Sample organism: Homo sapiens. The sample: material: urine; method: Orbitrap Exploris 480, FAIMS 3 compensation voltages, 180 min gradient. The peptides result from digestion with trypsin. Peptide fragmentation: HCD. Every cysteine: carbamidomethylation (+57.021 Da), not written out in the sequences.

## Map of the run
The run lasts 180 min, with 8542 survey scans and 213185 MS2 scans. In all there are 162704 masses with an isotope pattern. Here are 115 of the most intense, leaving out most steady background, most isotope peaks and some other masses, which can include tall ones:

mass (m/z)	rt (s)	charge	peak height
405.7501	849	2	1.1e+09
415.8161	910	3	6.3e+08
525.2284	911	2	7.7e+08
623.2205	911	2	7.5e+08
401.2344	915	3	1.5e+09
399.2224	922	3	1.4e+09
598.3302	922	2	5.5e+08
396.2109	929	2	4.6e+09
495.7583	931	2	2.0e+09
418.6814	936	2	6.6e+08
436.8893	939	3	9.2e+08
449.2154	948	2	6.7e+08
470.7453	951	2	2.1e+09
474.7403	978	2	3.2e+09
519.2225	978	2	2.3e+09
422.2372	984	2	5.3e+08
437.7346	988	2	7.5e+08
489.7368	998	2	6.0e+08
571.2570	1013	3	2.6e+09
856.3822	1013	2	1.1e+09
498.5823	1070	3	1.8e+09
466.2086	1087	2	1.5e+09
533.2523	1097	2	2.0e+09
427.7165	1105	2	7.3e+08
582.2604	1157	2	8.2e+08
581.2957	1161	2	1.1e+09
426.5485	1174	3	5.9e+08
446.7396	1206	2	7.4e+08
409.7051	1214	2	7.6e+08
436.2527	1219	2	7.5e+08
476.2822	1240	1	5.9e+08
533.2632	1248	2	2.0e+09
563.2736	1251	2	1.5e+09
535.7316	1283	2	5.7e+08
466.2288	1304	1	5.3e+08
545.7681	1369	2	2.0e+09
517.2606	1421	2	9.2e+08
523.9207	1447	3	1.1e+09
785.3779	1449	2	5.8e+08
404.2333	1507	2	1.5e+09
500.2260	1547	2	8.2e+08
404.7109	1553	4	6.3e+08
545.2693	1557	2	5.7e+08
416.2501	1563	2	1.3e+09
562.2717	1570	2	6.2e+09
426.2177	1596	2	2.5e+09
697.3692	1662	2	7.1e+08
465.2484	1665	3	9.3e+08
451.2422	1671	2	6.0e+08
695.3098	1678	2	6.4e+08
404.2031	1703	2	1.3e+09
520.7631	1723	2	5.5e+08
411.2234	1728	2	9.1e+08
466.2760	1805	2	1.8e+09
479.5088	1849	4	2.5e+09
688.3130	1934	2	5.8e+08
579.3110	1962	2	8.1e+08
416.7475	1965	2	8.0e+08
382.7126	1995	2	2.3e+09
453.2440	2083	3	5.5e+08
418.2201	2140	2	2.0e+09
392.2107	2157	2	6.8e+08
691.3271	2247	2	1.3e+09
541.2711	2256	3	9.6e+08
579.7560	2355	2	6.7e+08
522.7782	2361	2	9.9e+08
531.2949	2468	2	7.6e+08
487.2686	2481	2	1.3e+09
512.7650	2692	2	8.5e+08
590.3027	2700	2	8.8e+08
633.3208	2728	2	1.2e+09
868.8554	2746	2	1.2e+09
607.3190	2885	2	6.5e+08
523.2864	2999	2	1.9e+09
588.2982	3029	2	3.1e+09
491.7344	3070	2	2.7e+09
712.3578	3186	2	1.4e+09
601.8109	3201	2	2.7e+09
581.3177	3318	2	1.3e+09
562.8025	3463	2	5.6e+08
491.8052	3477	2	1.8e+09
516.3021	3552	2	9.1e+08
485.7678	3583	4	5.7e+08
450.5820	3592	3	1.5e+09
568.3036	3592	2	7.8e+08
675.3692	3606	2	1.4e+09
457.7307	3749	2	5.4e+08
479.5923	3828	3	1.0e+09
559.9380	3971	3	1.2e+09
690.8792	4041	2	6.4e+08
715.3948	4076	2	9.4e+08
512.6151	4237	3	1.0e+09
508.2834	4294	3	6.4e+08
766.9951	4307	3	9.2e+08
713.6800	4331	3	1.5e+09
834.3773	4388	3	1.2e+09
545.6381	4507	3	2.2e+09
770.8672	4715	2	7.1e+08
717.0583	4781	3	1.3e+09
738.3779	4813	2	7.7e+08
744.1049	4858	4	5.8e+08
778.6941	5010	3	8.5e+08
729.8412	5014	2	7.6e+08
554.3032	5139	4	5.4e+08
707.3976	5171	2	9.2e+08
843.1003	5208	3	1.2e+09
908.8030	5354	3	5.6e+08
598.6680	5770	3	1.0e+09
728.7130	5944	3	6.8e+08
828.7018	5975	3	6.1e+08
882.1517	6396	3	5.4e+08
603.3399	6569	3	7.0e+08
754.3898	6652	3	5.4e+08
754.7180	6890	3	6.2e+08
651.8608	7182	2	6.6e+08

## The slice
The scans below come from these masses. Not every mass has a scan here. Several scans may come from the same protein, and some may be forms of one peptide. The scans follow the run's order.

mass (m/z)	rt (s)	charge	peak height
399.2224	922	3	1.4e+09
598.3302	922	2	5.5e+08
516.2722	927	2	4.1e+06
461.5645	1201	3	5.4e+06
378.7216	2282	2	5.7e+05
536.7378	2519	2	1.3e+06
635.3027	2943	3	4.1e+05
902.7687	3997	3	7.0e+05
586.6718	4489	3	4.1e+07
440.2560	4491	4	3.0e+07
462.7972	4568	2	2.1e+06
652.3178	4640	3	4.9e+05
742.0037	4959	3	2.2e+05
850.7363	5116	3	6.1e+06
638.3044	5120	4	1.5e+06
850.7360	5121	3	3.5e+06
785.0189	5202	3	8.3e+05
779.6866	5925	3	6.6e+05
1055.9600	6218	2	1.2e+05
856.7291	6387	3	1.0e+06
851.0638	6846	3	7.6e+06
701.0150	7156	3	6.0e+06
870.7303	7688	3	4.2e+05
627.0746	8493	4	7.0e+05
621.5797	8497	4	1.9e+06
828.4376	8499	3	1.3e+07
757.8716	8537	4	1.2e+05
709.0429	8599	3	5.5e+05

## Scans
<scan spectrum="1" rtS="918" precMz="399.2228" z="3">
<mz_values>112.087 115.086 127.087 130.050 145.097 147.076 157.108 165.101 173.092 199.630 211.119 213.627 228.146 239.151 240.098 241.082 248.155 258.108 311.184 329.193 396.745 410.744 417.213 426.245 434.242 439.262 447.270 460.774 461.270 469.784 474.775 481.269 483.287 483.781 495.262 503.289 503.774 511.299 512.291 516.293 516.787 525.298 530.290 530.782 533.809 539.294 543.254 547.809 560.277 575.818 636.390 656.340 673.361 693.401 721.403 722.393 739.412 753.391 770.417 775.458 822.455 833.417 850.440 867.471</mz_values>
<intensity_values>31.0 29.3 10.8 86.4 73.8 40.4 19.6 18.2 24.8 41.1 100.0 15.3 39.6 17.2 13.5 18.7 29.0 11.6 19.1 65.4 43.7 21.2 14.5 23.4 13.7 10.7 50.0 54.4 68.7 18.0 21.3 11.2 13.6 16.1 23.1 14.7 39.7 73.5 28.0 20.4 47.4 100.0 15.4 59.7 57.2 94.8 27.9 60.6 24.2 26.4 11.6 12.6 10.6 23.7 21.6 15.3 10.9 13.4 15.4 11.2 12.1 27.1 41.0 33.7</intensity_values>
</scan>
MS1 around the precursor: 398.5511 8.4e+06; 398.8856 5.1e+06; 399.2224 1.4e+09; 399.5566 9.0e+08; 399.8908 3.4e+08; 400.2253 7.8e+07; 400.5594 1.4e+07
Fragment annotation: 112.087 (imm R-NH3); 130.050 (y1-NH3); 145.097 (a2); 147.076 (y1); 165.101 (b3²⁺); 173.092 (b2); 213.627 (b4²⁺); 228.146 (int AR); 258.108 (y2-NH3); 311.184 (b3-H2O); 329.193 (b3); 396.745 (b7²⁺); 426.245 (b4); 434.242 (y7²⁺); 461.270 (b8²⁺); 503.289 (y8-H2O²⁺); 503.774 (y8-NH3²⁺); 512.291 (y8²⁺); 516.293 (b9-H2O²⁺); 516.787 (b9-NH3²⁺); 525.298 (b9²⁺); 539.294 (y9-NH3²⁺); 543.254 (y4-NH3); 547.809 (y9²⁺); 560.277 (y4); 636.390 (b6); 656.340 (y5-NH3); 673.361 (y5); 721.403 (int PPLREQ); 753.391 (y6-NH3); 770.417 (y6); 775.458 (b7-NH3); 850.440 (y7-NH3); 867.471 (y7)
Suggested sequence: TARPPLREQQ - confident, 99%

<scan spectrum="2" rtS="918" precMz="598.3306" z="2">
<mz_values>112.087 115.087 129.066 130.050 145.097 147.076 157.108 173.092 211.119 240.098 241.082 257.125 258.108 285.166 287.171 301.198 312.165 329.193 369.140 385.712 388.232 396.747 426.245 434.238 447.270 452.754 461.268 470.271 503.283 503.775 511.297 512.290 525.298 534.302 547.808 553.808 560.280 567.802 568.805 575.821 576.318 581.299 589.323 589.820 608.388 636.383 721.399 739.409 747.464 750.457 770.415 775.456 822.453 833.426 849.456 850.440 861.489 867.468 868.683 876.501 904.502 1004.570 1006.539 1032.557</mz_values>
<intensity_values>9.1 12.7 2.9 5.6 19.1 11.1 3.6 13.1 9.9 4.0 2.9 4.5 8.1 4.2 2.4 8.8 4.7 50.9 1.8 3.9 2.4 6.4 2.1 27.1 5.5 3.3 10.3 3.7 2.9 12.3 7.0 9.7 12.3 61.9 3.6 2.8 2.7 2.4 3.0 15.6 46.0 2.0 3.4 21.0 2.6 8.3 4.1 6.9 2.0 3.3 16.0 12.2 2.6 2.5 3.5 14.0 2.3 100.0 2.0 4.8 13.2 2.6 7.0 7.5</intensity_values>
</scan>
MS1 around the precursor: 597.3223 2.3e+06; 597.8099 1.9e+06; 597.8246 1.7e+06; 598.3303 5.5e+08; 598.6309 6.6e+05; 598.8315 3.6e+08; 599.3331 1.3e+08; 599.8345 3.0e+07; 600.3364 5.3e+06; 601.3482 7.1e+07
Same neutral mass as scan 1, at another charge and at about the same time. Shared peaks include scan 1's b9²⁺, y1, y4, y6, y7, y7²⁺, y8²⁺ and y9²⁺.
Fragment annotation: 112.087 (imm R-NH3); 129.066 (y1-H2O); 130.050 (y1-NH3); 145.097 (a2); 147.076 (y1); 173.092 (b2); 257.125 (y2-H2O); 258.108 (y2-NH3); 301.198 (a3); 312.165 (b3-NH3); 329.193 (b3); 385.712 (y6²⁺); 388.232 (b7-NH3²⁺); 396.747 (b7²⁺); 426.245 (b4); 434.238 (y7²⁺); 452.754 (b8-NH3²⁺); 461.268 (b8²⁺); 503.283 (y8-H2O²⁺); 503.775 (y8-NH3²⁺); 512.290 (y8²⁺); 525.298 (b9²⁺); 547.808 (y9²⁺); 560.280 (y4); 589.323 (p-H2O²⁺); 589.820 (p-NH3²⁺); 608.388 (a6); 636.383 (b6); 721.399 (int PPLREQ); 770.415 (y6); 775.456 (b7-NH3); 849.456 (y7-H2O); 850.440 (y7-NH3); 867.468 (y7); 904.502 (b8-NH3); 1006.539 (y8-NH3); 1032.557 (b9-NH3)
Suggested sequence: TARPPLREQQ - confident, 99%

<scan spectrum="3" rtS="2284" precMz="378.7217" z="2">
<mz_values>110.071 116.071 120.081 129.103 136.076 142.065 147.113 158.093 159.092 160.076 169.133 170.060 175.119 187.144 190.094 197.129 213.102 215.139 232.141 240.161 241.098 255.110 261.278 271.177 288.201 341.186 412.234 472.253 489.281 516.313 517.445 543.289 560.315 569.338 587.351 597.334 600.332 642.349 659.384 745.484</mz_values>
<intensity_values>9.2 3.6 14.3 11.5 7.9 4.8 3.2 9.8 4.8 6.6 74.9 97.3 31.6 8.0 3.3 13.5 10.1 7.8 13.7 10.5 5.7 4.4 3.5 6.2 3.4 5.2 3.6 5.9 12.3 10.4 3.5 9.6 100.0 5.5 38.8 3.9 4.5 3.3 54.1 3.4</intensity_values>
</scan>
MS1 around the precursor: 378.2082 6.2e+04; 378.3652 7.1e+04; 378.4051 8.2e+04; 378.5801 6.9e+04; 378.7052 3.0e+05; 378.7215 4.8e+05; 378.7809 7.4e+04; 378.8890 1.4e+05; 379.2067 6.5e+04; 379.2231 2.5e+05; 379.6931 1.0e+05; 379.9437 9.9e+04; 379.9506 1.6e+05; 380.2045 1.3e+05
Fragment annotation: 158.093 (y1-NH3); 169.133 (a2); 175.119 (y1); 197.129 (b2); 271.177 (y2-NH3); 288.201 (y2); 472.253 (y4-NH3); 489.281 (y4); 543.289 (y5-NH3); 560.315 (y5); 642.349 (y6-NH3); 659.384 (y6)
Suggested sequence: PVANSLR - confident, 99%

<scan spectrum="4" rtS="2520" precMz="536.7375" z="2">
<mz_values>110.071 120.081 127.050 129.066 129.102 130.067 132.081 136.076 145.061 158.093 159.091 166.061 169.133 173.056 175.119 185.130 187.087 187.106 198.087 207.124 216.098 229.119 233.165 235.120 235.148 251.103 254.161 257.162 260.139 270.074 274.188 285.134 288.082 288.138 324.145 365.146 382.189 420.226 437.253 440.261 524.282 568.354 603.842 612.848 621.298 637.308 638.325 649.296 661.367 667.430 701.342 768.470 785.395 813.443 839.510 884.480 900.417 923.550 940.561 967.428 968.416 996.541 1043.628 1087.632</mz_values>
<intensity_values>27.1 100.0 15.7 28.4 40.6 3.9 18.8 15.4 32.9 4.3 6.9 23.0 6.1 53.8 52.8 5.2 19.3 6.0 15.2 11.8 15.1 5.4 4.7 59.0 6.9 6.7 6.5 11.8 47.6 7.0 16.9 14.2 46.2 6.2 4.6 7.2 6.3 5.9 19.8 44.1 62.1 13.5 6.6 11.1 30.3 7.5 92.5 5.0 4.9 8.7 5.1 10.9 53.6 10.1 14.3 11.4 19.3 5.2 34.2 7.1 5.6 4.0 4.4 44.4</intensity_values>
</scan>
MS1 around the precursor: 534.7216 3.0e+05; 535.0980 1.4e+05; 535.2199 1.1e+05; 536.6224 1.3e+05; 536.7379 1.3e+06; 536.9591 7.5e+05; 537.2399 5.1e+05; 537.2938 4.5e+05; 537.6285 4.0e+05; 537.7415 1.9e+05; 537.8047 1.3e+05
Fragment annotation: 120.081 (imm F); 136.076 (imm Y); 145.061 (a2); 158.093 (y1-NH3); 173.056 (b2); 175.119 (y1); 251.103 (int SY); 257.162 (y2-NH3); 270.074 (b3-H2O); 274.188 (y2); 288.082 (b3); 365.146 (int NSY); 420.226 (y3-NH3); 437.253 (y3); 524.282 (y4); 621.298 (y5-NH3); 638.325 (y5); 785.395 (y6); 900.417 (y7)
Suggested sequence: DGDFNSYVR - confident, 99%

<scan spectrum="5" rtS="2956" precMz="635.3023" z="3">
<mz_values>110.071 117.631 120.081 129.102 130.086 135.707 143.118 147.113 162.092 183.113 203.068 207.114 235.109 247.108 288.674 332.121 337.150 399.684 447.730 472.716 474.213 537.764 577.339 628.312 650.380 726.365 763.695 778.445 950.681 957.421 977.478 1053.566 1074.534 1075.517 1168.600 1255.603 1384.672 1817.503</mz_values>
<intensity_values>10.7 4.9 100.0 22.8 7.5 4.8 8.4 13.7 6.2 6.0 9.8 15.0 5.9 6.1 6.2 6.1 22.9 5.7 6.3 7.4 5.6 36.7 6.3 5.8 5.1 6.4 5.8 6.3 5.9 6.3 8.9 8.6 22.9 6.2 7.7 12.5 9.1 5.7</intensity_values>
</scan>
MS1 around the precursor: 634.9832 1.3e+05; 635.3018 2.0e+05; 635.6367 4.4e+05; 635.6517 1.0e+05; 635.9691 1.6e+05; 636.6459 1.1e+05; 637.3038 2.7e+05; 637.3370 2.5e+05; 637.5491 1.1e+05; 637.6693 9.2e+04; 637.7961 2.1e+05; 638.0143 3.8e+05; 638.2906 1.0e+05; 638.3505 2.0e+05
Fragment annotation: 120.081 (imm F); 129.102 (y1-H2O); 130.086 (y1-NH3); 147.113 (y1); 203.068 (int SD); 207.114 (a2); 235.109 (b2); 332.121 (b3-H2O); 628.312 (y11²⁺); 650.380 (y5); 778.445 (y6); 1053.566 (y9); 1168.600 (y10); 1255.603 (y11); 1384.672 (y12)
Suggested sequence: FSDGLESN[Deamidated]SSTQFEVKK - confident, 98%

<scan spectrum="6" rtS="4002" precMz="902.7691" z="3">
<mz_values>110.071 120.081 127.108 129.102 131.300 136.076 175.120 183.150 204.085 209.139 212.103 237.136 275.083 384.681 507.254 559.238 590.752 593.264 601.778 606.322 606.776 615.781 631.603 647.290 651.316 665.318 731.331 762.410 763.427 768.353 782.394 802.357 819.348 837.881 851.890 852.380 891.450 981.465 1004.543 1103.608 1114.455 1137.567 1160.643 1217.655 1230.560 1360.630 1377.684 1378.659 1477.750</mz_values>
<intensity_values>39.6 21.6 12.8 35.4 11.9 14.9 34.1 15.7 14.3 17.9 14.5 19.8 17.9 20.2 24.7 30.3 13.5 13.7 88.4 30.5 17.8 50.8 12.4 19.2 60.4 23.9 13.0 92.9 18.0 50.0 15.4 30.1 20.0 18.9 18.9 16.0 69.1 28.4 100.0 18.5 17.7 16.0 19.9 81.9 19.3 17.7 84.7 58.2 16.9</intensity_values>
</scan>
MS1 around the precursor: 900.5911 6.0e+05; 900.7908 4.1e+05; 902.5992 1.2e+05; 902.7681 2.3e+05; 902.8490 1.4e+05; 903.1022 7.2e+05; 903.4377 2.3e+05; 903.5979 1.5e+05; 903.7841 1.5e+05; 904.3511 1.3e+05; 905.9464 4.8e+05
Fragment annotation: 175.120 (y1); 212.103 (int GGP); 275.083 (int CGG); 507.254 (y5); 559.238 (b11²⁺); 606.322 (y6); 606.776 (b12-H2O²⁺); 615.781 (b12²⁺); 647.290 (b5); 665.318 (b13²⁺); 762.410 (y8); 802.357 (b16²⁺); 819.348 (b7); 851.890 (b17²⁺); 891.450 (y9); 1004.543 (y10); 1103.608 (y11); 1160.643 (y12); 1217.655 (y13); 1230.560 (b12); 1377.684 (y14)
Suggested sequence: RDSCKGDSGGPLVCGGVLEGVVTSGSR - confident, 99%

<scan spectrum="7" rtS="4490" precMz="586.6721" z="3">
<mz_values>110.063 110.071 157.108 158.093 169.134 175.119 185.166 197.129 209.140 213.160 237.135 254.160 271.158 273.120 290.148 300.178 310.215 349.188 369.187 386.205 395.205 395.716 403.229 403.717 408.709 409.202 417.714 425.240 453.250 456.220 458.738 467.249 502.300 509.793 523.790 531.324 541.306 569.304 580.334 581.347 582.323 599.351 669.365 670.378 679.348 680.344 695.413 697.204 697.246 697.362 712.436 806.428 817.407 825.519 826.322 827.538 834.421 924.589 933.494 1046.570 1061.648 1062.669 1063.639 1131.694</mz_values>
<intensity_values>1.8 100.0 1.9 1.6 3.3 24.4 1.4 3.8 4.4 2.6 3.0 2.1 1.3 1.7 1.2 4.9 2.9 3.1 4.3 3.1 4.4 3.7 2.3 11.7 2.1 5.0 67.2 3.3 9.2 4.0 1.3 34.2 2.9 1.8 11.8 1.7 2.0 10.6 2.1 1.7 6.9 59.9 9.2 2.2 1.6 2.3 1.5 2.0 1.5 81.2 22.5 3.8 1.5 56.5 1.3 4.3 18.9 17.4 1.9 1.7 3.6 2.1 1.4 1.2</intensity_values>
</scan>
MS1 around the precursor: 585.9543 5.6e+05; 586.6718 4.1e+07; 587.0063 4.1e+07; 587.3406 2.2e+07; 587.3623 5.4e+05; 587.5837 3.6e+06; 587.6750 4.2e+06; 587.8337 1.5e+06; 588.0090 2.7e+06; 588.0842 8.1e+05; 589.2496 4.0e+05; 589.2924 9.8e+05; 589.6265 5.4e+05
Fragment annotation: 110.071 (imm H); 157.108 (y1-H2O); 158.093 (y1-NH3); 169.134 (int PV-CO); 175.119 (y1); 185.166 (int VL-CO); 197.129 (int PV); 213.160 (int VL); 237.135 (b2-NH3); 254.160 (b2); 273.120 (y2-NH3); 290.148 (y2); 300.178 (y5²⁺); 310.215 (int LPV); 349.188 (b6²⁺); 369.187 (b3); 386.205 (y3-NH3); 403.229 (y3); 408.709 (b7-H2O²⁺); 409.202 (b7-NH3²⁺); 417.714 (b7²⁺); 425.240 (int PVLD); 456.220 (b4); 458.738 (b8-NH3²⁺); 467.249 (b8²⁺); 502.300 (y4); 523.790 (b9²⁺); 531.324 (y9²⁺); 541.306 (a5); 569.304 (b5); 580.334 (b10²⁺); 581.347 (y5-H2O); 582.323 (y5-NH3); 599.351 (y5); 669.365 (a6); 679.348 (b6-H2O); 680.344 (b6-NH3); 695.413 (y12²⁺); 697.362 (b6); 712.436 (y6); 806.428 (a7); 825.519 (y7); 834.421 (b7); 924.589 (y8); 933.494 (b8); 1046.570 (b9); 1061.648 (y9)
Suggested sequence: RPDSLQHVLLPVLDR - confident, 99%

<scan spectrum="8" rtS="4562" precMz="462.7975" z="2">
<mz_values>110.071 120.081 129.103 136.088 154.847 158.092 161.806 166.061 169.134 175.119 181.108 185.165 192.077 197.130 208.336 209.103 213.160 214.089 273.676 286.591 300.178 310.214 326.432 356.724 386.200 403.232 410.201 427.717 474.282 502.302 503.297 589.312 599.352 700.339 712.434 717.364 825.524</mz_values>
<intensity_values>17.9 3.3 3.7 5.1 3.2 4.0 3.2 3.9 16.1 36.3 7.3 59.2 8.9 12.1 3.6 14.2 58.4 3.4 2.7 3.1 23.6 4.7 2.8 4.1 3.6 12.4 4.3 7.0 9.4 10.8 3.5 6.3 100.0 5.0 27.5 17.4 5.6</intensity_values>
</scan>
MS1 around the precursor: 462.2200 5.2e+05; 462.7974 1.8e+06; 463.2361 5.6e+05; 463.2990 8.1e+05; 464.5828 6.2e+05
Against scan 7, the neutral mass is about 833.41 Da lighter. Recurring here: that scan's y1, y3, y4, y5, y5²⁺, y6 and y7. Shifted by that mass: scan 7's b9 to 213.160 (b2 here).
Fragment annotation: 158.092 (y1-NH3); 169.134 (int PV-CO); 175.119 (y1); 185.165 (a2); 197.130 (int PV); 213.160 (b2); 300.178 (y5²⁺); 310.214 (int LPV); 356.724 (y6²⁺); 386.200 (y3-NH3); 403.232 (y3); 502.302 (y4); 599.352 (y5); 712.434 (y6); 825.524 (y7)
Suggested sequence: VLLPVLDR - confident, 99%

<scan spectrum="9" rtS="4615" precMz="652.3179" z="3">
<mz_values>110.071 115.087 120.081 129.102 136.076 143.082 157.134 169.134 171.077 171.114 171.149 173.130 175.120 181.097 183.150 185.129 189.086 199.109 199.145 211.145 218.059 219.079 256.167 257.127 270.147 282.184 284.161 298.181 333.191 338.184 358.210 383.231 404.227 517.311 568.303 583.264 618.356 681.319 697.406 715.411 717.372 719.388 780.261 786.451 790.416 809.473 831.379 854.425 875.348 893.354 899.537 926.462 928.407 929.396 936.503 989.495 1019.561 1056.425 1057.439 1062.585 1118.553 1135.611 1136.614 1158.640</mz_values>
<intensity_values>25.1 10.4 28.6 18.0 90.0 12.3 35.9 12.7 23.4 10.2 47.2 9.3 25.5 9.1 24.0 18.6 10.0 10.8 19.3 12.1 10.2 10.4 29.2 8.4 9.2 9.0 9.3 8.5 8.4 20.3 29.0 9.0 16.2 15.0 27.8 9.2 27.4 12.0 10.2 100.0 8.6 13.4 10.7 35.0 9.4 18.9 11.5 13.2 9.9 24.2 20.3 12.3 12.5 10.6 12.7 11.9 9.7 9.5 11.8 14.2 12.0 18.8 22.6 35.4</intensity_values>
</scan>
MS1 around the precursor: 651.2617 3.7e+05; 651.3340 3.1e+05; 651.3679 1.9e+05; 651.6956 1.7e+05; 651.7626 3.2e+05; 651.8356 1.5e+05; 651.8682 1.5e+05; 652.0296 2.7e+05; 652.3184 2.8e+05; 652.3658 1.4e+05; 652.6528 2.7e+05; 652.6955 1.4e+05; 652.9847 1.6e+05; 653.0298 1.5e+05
Fragment annotation: 115.087 (int AA-CO); 136.076 (imm Y); 143.082 (int AA); 157.134 (int LA-CO); 171.114 (int PT-CO); 175.120 (y1); 181.097 (int PT-H2O); 185.129 (int LA); 199.109 (int PT); 218.059 (b2); 256.167 (int LAA); 270.147 (int APT); 282.184 (int LAP); 333.191 (y3); 358.210 (y7²⁺); 383.231 (int LAPT); 404.227 (y4); 517.311 (y5); 618.356 (y6); 697.406 (y7-H2O); 715.411 (y7); 780.261 (b7); 786.451 (y8); 875.348 (b8-H2O); 893.354 (b8); 899.537 (y9); 1056.425 (b9); 1062.585 (y10); 1158.640 (y11-NH3)
Suggested sequence: GCGEQTM[Oxidation]IYLAPTLAASR - confident, 99%

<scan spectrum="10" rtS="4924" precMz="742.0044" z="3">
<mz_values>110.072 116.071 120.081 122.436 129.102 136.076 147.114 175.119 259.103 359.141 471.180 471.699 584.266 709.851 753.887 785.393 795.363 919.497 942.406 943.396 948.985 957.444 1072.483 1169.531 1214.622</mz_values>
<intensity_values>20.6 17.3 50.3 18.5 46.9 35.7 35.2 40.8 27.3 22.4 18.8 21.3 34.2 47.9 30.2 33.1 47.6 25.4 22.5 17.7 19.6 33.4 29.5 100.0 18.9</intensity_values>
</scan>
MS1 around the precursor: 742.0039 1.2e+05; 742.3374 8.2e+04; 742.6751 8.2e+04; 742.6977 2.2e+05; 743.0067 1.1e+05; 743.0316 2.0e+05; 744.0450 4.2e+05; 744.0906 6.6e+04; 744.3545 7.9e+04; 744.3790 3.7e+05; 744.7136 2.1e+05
Fragment annotation: 120.081 (imm F); 136.076 (imm Y); 175.119 (y1); 259.103 (int GNS); 359.141 (int PNM[Oxidation]); 584.266 (b6); 785.393 (y6); 795.363 (b8); 942.406 (b9); 957.444 (y8); 1072.483 (y9); 1169.531 (y10)
Suggested sequence: IPGNSDPNM[Oxidation]IPDGDFNSYVR - likely, 80%; alternatively IP[Oxidation]GNSDPNMIPDGDFNSYVR - unlikely, 5%; alternatively something else - unlikely, 15%

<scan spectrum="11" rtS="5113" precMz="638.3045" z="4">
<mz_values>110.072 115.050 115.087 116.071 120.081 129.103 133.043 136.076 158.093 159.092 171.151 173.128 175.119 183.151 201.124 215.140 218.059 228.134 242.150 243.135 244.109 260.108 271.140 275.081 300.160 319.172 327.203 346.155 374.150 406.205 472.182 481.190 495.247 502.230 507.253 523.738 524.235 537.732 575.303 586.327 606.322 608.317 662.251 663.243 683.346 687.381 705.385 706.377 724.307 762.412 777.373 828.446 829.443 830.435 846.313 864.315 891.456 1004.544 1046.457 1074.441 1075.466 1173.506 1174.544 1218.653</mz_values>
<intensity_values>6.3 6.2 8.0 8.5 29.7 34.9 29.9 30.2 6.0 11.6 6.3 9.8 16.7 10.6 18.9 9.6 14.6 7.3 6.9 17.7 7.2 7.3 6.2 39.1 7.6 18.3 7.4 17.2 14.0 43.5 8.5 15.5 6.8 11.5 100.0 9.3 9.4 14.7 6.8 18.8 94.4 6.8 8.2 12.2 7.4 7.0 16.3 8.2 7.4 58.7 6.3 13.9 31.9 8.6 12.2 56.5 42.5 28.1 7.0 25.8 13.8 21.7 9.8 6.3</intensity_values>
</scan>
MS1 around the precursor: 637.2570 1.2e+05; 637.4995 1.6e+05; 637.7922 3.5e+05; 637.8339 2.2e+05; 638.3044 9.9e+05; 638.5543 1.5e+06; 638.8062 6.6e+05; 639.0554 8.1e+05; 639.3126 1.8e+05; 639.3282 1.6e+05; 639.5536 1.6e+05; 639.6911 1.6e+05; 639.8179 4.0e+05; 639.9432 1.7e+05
Against scan 6, this peptide measures about 156.10 Da lighter. Recurring here: that scan's y1, y5, y6, y8, y9 and y10. Moved by the same mass, divided by the ion's charge: that scan's b7 to 663.243 (b6 here), b11²⁺ to 481.190 (b10²⁺ here), b12 to 1074.441 (b11 here), b12²⁺ to 537.732 (b11²⁺ here), b16²⁺ to 724.307 (b15²⁺ here).
Fragment annotation: 115.050 (int GG); 133.043 (imm C(cam)); 158.093 (y1-NH3); 173.128 (int VT-CO); 175.119 (y1); 201.124 (int VT); 215.140 (int LE-CO); 218.059 (int CG); 243.135 (int LE); 260.108 (int VC); 275.081 (int CGG); 319.172 (y3); 327.203 (int GGVL); 346.155 (int CKG); 374.150 (int VCGG); 406.205 (y4); 472.182 (b10-H2O²⁺); 481.190 (b10²⁺); 507.253 (y5); 537.732 (b11²⁺); 606.322 (y6); 663.243 (b6); 687.381 (y7-H2O); 705.385 (y7); 724.307 (b15²⁺); 762.412 (y8); 846.313 (b9-H2O); 864.315 (b9); 891.456 (y9); 1004.544 (y10); 1046.457 (a11); 1074.441 (b11)
Suggested sequence: DSCKGDSGGPLVCGGVLEGVVTSGSR - confident, 99%

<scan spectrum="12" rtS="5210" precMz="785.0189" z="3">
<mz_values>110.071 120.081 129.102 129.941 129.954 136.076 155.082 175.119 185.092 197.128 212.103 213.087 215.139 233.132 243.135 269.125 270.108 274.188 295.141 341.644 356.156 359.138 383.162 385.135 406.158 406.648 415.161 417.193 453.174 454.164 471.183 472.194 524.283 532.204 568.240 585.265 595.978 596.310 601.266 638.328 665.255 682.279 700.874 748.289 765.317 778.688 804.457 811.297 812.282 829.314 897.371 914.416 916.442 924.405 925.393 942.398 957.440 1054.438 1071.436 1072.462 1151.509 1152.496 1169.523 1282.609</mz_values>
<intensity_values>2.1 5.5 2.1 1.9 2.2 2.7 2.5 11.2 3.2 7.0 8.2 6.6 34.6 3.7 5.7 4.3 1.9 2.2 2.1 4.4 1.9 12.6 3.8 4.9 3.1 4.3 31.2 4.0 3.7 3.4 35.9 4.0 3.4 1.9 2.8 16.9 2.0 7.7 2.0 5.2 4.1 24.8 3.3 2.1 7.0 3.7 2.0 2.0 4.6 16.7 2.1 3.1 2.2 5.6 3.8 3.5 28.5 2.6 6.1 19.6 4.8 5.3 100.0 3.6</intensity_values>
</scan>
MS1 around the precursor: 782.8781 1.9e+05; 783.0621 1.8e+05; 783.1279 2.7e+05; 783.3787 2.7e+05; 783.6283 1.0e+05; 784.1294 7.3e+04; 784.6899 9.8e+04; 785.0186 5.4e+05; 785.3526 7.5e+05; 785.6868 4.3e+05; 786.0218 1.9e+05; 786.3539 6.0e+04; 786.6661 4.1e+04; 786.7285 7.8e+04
Against scan 4, the neutral mass is about 1280.57 Da heavier. The peaks in common include scan 4's y1, y2, y4 and y5.
Fragment annotation: 120.081 (imm F); 136.076 (imm Y); 155.082 (int PG); 175.119 (y1); 185.092 (int DP-CO); 212.103 (int PN); 213.087 (int DP); 215.139 (a2); 243.135 (b2); 269.125 (int PGN); 270.108 (int PDG); 274.188 (y2); 356.156 (int PGNS); 359.138 (int PNM[Oxidation]); 385.135 (int PDGD); 471.183 (int PGNSD); 524.283 (y4); 532.204 (int PDGDF); 568.240 (int PGNSDP); 585.265 (y10²⁺); 638.328 (y5); 924.405 (b9); 957.440 (y8); 1071.436 (b10); 1072.462 (y9); 1151.509 (y10-H2O); 1152.496 (y10-NH3); 1169.523 (y10); 1282.609 (y11)
Suggested sequence: EIPGNSDPNM[Oxidation]IPDGDFNSYVR - likely, 80%; alternatively EIP[Oxidation]GNSDPNMIPDGDFNSYVR - unlikely, 20%

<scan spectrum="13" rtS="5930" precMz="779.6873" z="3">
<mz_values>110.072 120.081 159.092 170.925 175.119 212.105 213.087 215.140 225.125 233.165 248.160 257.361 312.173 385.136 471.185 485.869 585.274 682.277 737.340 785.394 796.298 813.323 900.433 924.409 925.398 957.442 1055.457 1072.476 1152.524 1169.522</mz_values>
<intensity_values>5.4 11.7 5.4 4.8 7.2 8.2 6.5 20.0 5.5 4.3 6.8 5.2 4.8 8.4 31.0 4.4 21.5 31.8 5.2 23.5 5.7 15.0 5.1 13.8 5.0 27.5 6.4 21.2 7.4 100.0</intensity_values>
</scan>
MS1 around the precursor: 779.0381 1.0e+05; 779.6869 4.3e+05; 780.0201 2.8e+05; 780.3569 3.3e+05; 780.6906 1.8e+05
Against scan 4, this peptide measures about 1264.58 Da heavier. Shared peaks include that scan's y1, y6 and y7.
Fragment annotation: 120.081 (imm F); 175.119 (y1); 212.105 (int PN); 213.087 (int DP); 215.140 (a2); 225.125 (b2-H2O); 385.136 (int PDGD); 471.185 (int PGNSD); 585.274 (y10²⁺); 785.394 (y6); 900.433 (y7); 924.409 (b9); 957.442 (y8); 1055.457 (b10); 1072.476 (y9); 1169.522 (y10)
Suggested sequence: EIPGNSDPNMIPDGDFNSYVR - probable, 90%

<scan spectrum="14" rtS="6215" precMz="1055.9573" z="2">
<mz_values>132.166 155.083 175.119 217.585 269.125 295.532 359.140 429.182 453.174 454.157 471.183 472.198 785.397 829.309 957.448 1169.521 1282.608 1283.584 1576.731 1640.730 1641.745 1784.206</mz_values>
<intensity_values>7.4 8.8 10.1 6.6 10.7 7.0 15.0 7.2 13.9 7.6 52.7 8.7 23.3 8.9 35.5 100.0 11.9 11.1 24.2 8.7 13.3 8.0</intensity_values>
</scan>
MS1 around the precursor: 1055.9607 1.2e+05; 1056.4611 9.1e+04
Compared with scan 13, this peptide measures about 226.14 Da lighter. Recurring here: that scan's y1, y6, y8 and y10. Moved by the same mass: that scan's b10 to 829.309 (b8 here).
Fragment annotation: 155.083 (b2); 175.119 (y1); 269.125 (b3); 359.140 (int PNM[Oxidation]); 453.174 (b5-H2O); 454.157 (b5-NH3); 471.183 (b5); 785.397 (y6); 829.309 (b8); 957.448 (y8); 1169.521 (y10); 1282.608 (y11); 1576.731 (y14-CH4SO); 1640.730 (y14); 1641.745 (y14 iso1)
Suggested sequence: PGNSDPNM[Oxidation]IPDGDFNSYVR - probable, 85%; alternatively PGNSDP[Oxidation]NMIPDGDFNSYVR - unlikely, 5%

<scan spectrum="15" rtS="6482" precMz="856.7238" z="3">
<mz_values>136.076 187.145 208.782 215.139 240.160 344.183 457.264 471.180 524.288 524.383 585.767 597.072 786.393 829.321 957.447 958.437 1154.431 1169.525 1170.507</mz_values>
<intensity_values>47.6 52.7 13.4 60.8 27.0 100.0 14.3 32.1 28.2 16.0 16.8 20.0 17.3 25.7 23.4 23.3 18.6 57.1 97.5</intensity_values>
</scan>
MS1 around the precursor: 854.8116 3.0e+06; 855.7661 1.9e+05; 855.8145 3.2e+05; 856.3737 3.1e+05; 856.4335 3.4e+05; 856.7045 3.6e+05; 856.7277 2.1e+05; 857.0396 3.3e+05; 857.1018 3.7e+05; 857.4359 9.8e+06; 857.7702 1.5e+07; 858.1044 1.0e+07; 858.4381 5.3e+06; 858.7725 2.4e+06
Fragment annotation: 136.076 (imm Y); 187.145 (a2); 215.139 (b2); 344.183 (b3); 457.264 (b4); 524.288 (y4); 585.767 (y10²⁺); 786.393 (y6); 958.437 (y8); 1170.507 (y10)
Suggested sequence: TLEIP[Oxidation]GNSDPNMIPDGDFN[Deamidated]SYVR - possible, 50%; alternatively TLEIPGNSDPNM[Oxidation]IPDGDFN[Deamidated]SYVR - unlikely, 35%; alternatively something else - unlikely, 15%

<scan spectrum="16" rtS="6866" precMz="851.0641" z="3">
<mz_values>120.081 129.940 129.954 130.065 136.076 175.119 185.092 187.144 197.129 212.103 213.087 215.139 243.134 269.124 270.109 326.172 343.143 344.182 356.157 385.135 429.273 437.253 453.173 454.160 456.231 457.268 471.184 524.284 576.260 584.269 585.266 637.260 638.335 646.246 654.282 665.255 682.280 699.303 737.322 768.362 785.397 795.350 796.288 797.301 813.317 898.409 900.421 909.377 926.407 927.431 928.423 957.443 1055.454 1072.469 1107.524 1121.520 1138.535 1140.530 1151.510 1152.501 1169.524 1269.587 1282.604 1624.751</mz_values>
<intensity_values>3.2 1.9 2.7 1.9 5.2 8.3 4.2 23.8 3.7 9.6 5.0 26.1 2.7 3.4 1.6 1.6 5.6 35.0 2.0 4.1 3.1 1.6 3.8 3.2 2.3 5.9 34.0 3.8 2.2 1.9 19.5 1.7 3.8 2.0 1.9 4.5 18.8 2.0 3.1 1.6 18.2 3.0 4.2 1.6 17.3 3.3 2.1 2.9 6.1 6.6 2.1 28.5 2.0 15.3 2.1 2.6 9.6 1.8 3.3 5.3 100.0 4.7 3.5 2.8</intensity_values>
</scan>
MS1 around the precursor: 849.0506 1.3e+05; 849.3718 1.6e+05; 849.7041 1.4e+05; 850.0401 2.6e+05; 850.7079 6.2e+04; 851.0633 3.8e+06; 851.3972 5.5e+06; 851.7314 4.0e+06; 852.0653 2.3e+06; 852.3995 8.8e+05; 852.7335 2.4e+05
Compared with scan 13, this peptide measures about 214.13 Da heavier. Recurring here: that scan's y1, y6, y7, y8, y9, y10 and y10²⁺. Shifted by that mass: scan 13's b9 to 1138.535 (b11 here), b10 to 1269.587 (b12 here).
Fragment annotation: 120.081 (imm F); 136.076 (imm Y); 175.119 (y1); 185.092 (int DP-CO); 187.144 (a2); 197.129 (b2-H2O); 212.103 (int PN); 213.087 (int DP); 215.139 (b2); 243.134 (int LE); 269.124 (int PGN); 270.109 (int PDG); 326.172 (b3-H2O); 343.143 (int PNM); 344.182 (b3); 356.157 (int PGNS); 385.135 (int PDGD); 429.273 (a4); 437.253 (y3); 456.231 (int PNMI); 457.268 (b4); 471.184 (int PGNSD); 524.284 (y4); 576.260 (y10-H2O²⁺); 585.266 (y10²⁺); 638.335 (y5); 646.246 (int PDGDFN); 768.362 (y6-NH3); 785.397 (y6); 900.421 (y7); 927.431 (b9); 957.443 (y8); 1055.454 (y9-NH3); 1072.469 (y9); 1121.520 (b11-NH3); 1138.535 (b11); 1151.510 (y10-H2O); 1152.501 (y10-NH3); 1169.524 (y10); 1269.587 (b12); 1282.604 (y11); 1624.751 (y14)
Suggested sequence: TLEIPGNSDPNMIPDGDFNSYVR - confident, 99%

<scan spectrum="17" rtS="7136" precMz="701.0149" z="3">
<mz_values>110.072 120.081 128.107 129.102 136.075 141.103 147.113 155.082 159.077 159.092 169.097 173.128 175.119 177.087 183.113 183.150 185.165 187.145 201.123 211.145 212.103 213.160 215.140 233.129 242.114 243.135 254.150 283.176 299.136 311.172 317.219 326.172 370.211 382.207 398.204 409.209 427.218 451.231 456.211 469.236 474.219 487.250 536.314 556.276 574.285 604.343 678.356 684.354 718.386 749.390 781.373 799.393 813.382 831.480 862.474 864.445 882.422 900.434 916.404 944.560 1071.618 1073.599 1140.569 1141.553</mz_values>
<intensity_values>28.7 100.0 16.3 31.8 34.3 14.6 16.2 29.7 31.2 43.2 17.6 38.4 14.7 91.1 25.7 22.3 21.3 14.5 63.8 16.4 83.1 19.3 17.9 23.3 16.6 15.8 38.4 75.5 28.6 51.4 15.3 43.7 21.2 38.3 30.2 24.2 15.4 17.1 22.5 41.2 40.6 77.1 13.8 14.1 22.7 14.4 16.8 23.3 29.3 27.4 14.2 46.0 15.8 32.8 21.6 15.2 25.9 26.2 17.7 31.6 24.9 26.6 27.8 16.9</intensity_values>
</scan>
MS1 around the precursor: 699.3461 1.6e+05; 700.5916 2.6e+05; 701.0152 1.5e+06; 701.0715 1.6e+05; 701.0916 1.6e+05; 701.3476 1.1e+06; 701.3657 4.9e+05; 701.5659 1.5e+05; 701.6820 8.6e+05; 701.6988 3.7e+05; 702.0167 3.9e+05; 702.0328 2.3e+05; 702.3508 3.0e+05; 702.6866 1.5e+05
Fragment annotation: 159.077 (y2-H2O); 173.128 (a2); 177.087 (y2); 183.113 (b2-H2O); 201.123 (b2); 212.103 (int PGG); 242.114 (int SPG); 254.150 (b3-H2O); 299.136 (int SPGG); 311.172 (int PGGV); 326.172 (int DPL); 382.207 (int PGGVA); 427.218 (int PLDT); 456.211 (b5-H2O); 469.236 (y6-H2O); 474.219 (b5); 487.250 (y6); 556.276 (y7-H2O); 574.285 (y7); 684.354 (b7); 781.373 (b8-H2O); 882.422 (b9-H2O); 900.434 (b9)
Suggested sequence: VTASDPLDTLGSEGALSPGGVAS - probable, 90%

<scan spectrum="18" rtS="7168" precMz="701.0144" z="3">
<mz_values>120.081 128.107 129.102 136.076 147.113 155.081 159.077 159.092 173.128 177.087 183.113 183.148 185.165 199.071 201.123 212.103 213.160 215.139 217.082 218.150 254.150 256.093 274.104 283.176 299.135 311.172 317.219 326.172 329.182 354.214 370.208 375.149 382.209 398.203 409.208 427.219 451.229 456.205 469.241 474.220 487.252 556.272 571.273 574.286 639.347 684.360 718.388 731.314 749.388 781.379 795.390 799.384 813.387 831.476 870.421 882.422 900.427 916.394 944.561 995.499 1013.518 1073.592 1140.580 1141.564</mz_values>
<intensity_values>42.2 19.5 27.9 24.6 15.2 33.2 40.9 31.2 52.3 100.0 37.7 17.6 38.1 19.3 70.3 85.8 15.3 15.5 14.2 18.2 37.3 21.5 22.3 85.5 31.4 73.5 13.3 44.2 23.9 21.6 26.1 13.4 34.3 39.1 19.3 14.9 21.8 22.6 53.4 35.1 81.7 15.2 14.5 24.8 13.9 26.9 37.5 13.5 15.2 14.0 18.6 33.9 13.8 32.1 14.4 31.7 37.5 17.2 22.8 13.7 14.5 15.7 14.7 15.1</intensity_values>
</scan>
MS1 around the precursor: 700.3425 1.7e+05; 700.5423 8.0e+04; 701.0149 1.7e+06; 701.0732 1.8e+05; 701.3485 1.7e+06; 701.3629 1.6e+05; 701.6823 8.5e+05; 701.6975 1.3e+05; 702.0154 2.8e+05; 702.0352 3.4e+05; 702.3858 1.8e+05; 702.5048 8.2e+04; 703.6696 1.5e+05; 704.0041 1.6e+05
The same precursor as scan 17. Recurring here: scan 17's b2, b5, b7, b9, y2, y6 and y7.
Fragment annotation: 159.077 (y2-H2O); 173.128 (a2); 177.087 (y2); 183.113 (b2-H2O); 201.123 (b2); 212.103 (int PGG); 254.150 (b3-H2O); 256.093 (int ASD-H2O); 274.104 (int ASD); 299.135 (int SPGG); 311.172 (int PGGV); 326.172 (int DPL); 329.182 (int GALS); 375.149 (int TASD); 382.209 (int PGGVA); 427.219 (int PLDT); 456.205 (b5-H2O); 469.241 (y6-H2O); 474.220 (b5); 487.252 (y6); 556.272 (y7-H2O); 571.273 (b6); 574.286 (y7); 684.360 (b7); 781.379 (b8-H2O); 799.384 (b8); 882.422 (b9-H2O); 900.427 (b9); 995.499 (b10-H2O); 1013.518 (b10)
Suggested sequence: VTASDPLDTLGSEGALSPGGVAS - probable, 90%

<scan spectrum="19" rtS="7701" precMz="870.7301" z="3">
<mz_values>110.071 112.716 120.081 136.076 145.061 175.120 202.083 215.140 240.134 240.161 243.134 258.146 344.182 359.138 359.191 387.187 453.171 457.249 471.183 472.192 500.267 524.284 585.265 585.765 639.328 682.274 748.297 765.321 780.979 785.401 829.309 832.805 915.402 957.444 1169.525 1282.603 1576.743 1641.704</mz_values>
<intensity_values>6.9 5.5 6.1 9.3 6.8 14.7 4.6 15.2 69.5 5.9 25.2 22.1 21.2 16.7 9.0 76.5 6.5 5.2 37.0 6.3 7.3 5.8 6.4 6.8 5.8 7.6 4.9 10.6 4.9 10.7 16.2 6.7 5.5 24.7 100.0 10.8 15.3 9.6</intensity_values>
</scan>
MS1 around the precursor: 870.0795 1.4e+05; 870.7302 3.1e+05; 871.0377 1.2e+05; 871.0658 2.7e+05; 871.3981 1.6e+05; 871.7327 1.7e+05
Fragment annotation: 120.081 (imm F); 136.076 (imm Y); 145.061 (b1); 175.120 (y1); 202.083 (int NS); 215.140 (int LE-CO); 240.134 (b2-H2O); 243.134 (int LE); 258.146 (b2); 359.191 (a3); 387.187 (b3); 500.267 (b4); 524.284 (y4); 585.265 (y10²⁺); 585.765 (y10²⁺ iso1); 785.401 (y6); 957.444 (y8); 1169.525 (y10); 1282.603 (y11)
Suggested sequence: [Carbamyl]-TLEIP[Oxidation]GNSDPNMIPDGDFNSYVR - unlikely, 20%; alternatively [Carbamyl]-TLEIPGNSDPNM[Oxidation]IPDGDFNSYVR - unlikely, 15%; alternatively something else - likely, 65%

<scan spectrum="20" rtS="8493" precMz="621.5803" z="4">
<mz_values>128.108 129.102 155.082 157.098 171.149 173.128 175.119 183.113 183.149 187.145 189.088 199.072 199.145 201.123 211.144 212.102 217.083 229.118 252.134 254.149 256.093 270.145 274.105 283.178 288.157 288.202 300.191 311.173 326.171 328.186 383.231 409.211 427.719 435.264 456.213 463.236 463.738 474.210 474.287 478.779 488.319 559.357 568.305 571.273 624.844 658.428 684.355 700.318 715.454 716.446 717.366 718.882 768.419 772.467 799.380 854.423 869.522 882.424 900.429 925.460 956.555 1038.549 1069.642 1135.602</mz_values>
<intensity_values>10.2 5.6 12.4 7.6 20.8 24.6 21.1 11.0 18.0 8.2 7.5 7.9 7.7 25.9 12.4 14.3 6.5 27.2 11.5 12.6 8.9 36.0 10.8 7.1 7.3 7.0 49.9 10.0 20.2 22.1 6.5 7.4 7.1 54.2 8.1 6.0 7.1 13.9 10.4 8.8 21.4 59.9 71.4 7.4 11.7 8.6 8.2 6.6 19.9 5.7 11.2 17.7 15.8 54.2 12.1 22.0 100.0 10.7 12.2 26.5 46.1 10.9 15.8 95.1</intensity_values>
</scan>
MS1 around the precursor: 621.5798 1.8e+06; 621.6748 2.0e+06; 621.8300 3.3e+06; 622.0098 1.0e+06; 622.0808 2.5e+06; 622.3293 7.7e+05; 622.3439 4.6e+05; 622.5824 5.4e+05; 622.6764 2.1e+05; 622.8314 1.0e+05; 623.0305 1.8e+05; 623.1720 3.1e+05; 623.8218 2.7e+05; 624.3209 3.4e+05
Compared with scan 17, this peptide measures about 382.27 Da heavier. Shared peaks include that scan's b2, b7 and b9. Shifted by that mass: scan 17's y2 to 559.357 (y5 here), y6 to 869.522 (y9 here), y7 to 956.555 (y10 here).
Fragment annotation: 129.102 (int GV-CO); 155.082 (int PG); 157.098 (int GV); 173.128 (a2); 175.119 (y1); 183.113 (b2-H2O); 183.149 (int PL-CO); 189.088 (int DT-CO); 199.072 (int DT-H2O); 201.123 (b2); 211.144 (int PL); 212.102 (int PGG); 217.083 (int DT); 229.118 (int LD); 254.149 (b3-H2O); 256.093 (int ASD-H2O); 274.105 (int ASD); 288.202 (y2); 311.173 (int PGGV); 326.171 (int DPL); 435.264 (y9²⁺); 456.213 (b5-H2O); 478.779 (y10²⁺); 488.319 (y4); 559.357 (y5); 571.273 (b6); 658.428 (y6); 684.355 (b7); 715.454 (y7); 772.467 (y8); 799.380 (b8); 869.522 (y9); 882.424 (b9-H2O); 900.429 (b9); 956.555 (y10); 1069.642 (y11)
Suggested sequence: VTASDPLDTLGSEGALSPGGVASLLR - confident, 99%

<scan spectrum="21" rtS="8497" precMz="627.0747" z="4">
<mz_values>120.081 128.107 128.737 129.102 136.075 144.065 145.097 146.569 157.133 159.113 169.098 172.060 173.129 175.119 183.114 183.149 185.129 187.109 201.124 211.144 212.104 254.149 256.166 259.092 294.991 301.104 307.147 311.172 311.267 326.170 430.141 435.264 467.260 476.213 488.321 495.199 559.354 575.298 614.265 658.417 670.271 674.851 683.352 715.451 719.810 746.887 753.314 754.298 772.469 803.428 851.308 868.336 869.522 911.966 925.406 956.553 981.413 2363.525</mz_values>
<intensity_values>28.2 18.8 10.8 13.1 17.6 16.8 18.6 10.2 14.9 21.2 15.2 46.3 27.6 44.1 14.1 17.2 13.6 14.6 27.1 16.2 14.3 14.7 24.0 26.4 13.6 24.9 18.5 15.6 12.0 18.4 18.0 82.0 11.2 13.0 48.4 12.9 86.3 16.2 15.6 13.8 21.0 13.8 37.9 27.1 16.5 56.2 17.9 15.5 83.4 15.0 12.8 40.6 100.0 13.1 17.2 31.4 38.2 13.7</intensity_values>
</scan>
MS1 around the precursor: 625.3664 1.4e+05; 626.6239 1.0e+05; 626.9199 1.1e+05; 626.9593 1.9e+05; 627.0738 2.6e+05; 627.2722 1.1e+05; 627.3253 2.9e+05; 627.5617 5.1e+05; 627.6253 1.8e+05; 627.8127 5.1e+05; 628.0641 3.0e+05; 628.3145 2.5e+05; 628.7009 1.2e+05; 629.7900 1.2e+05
Fragment annotation: 157.133 (int AL-CO); 173.129 (a2); 175.119 (y1); 183.114 (b2-H2O); 183.149 (int PL-CO); 185.129 (int AL); 201.124 (b2); 211.144 (int PL); 212.104 (int PGG); 254.149 (b3-H2O); 311.172 (int PGGV); 326.170 (int DPL); 435.264 (y9²⁺); 488.321 (y4); 559.354 (y5); 658.417 (y6); 674.851 (y14²⁺); 715.451 (y7); 746.887 (y16²⁺); 772.469 (y8); 803.428 (y17²⁺); 869.522 (y9); 956.553 (y10)
Suggested sequence: VTASDPLDTLGSEGALSPGGVASLLR and a sodium ion in place of a proton (+21.982 Da), position not fixed by the fragments - possible, 40%; alternatively something else - possible, 60%

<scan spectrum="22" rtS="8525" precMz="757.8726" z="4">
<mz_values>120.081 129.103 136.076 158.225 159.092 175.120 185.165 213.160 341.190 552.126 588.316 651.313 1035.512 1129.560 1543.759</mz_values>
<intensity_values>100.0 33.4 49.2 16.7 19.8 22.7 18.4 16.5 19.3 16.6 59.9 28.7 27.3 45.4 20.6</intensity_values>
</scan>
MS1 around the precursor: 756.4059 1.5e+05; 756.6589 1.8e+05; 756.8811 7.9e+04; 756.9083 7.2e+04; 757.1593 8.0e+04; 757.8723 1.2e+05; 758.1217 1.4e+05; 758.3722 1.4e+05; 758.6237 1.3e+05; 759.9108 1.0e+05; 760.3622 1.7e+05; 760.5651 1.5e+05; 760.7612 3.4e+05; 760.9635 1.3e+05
Fragment annotation: 120.081 (imm F); 129.103 (y1-H2O); 136.076 (imm Y); 159.092 (imm W); 185.165 (int VI-CO); 213.160 (int VI); 588.316 (y5); 651.313 (b5); 1035.512 (b9); 1129.560 (y10)
Suggested sequence: KEVYMPSSIFQDDFVIPDISEPGTWK - possible, 60%; alternatively something else - possible, 40%

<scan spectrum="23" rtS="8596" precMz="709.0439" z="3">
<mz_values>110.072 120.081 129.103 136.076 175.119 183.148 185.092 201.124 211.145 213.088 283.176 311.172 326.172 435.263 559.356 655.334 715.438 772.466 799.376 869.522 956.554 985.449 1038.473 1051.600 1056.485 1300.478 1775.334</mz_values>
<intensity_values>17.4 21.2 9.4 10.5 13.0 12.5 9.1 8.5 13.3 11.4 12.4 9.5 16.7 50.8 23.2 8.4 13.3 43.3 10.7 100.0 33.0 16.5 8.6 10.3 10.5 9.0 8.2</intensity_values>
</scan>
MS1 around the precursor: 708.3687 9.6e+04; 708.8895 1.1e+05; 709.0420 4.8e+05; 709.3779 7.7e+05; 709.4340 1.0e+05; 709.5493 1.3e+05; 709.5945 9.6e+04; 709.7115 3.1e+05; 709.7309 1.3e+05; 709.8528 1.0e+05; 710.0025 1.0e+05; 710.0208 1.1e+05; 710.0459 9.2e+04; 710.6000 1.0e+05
Compared with scan 20, this peptide measures about 358.18 Da lighter. Shared peaks include scan 20's y1, y5, y8, y9, y9²⁺ and y10. Moved by the same mass: scan 20's b6 to 213.088 (b2 here), b7 to 326.172 (b3 here).
Fragment annotation: 175.119 (y1); 183.148 (int PL-CO); 185.092 (a2); 201.124 (int LS); 211.145 (int PL); 213.088 (b2); 311.172 (int PGGV); 326.172 (b3); 435.263 (y9²⁺); 559.356 (y5); 655.334 (b6); 772.466 (y8); 799.376 (b8); 869.522 (y9); 956.554 (y10); 985.449 (b10); 1038.473 (b11-H2O); 1056.485 (b11)
Suggested sequence: DPLDTLGSEGALSPGGVASLLR - confident, 98%

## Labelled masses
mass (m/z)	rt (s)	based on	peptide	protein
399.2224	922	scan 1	TARPPLREQQ	-
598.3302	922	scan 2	TARPPLREQQ	-
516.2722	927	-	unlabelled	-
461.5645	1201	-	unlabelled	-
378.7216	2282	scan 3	PVANSLR	C4B (or a close relative)
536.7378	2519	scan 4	DGDFNSYVR	C4B (or a close relative)
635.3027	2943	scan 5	FSDGLESN[Deamidated]SSTQFEVKK	C4B (or a close relative)
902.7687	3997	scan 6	RDSCKGDSGGPLVCGGVLEGVVTSGSR	CFD
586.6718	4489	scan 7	RPDSLQHVLLPVLDR	CFD
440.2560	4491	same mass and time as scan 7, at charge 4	RPDSLQHVLLPVLDR	CFD
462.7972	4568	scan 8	VLLPVLDR	CFD
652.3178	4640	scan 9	GCGEQTM[Oxidation]IYLAPTLAASR	C4B (or a close relative)
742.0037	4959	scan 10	IPGNSDPNM[Oxidation]IPDGDFNSYVR (site uncertain)	C4B (or a close relative)
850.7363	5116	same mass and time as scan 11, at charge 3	DSCKGDSGGPLVCGGVLEGVVTSGSR	CFD
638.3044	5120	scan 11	DSCKGDSGGPLVCGGVLEGVVTSGSR	CFD
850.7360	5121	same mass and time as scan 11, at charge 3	DSCKGDSGGPLVCGGVLEGVVTSGSR	CFD
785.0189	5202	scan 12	EIPGNSDPNM[Oxidation]IPDGDFNSYVR (site uncertain)	C4B (or a close relative)
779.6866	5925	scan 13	EIPGNSDPNMIPDGDFNSYVR	C4B (or a close relative)
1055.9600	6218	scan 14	PGNSDPNM[Oxidation]IPDGDFNSYVR (site uncertain)	C4B (or a close relative)
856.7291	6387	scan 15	TLEIP[Oxidation]GNSDPNMIPDGDFN[Deamidated]SYVR (site uncertain)	C4B (or a close relative)
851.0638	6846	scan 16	TLEIPGNSDPNMIPDGDFNSYVR	C4B (or a close relative)
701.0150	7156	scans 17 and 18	VTASDPLDTLGSEGALSPGGVAS	C4B (or a close relative)
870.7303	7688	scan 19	[Carbamyl]-TLEIP[Oxidation]GNSDPNMIPDGDFNSYVR (only a guess)	C4B (or a close relative), if the peptide is right
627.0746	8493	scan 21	VTASDPLDTLGSEGALSPGGVASLLR with a sodium ion in place of a proton (+21.982 Da) (unlocalised) (only a guess)	C4B (or a close relative), if the peptide is right
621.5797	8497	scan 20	VTASDPLDTLGSEGALSPGGVASLLR	C4B (or a close relative)
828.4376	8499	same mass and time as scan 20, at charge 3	VTASDPLDTLGSEGALSPGGVASLLR	C4B (or a close relative)
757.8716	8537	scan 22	KEVYMPSSIFQDDFVIPDISEPGTWK (uncertain)	C4B (or a close relative), if the peptide is right
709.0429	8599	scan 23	DPLDTLGSEGALSPGGVASLLR	C4B (or a close relative)

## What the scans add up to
- Scans 3, 4, 5, 9, 10, 12, 13, 14, 15, 16, 17, 18, 20 and 23: 11 peptides of Complement C4-B (C4B, P0C0L5). These scans cover residues 219-235, 553-559, 957-1005 and 1009-1026 of its 1744 residues. Each could also come from a close relative. Scans 19, 21 and 22 may belong here too.
- Scans 6, 7, 8 and 11: 4 peptides of Complement factor D (CFD, P00746). These scans cover residues 162-176 and 201-227 of its 253 residues.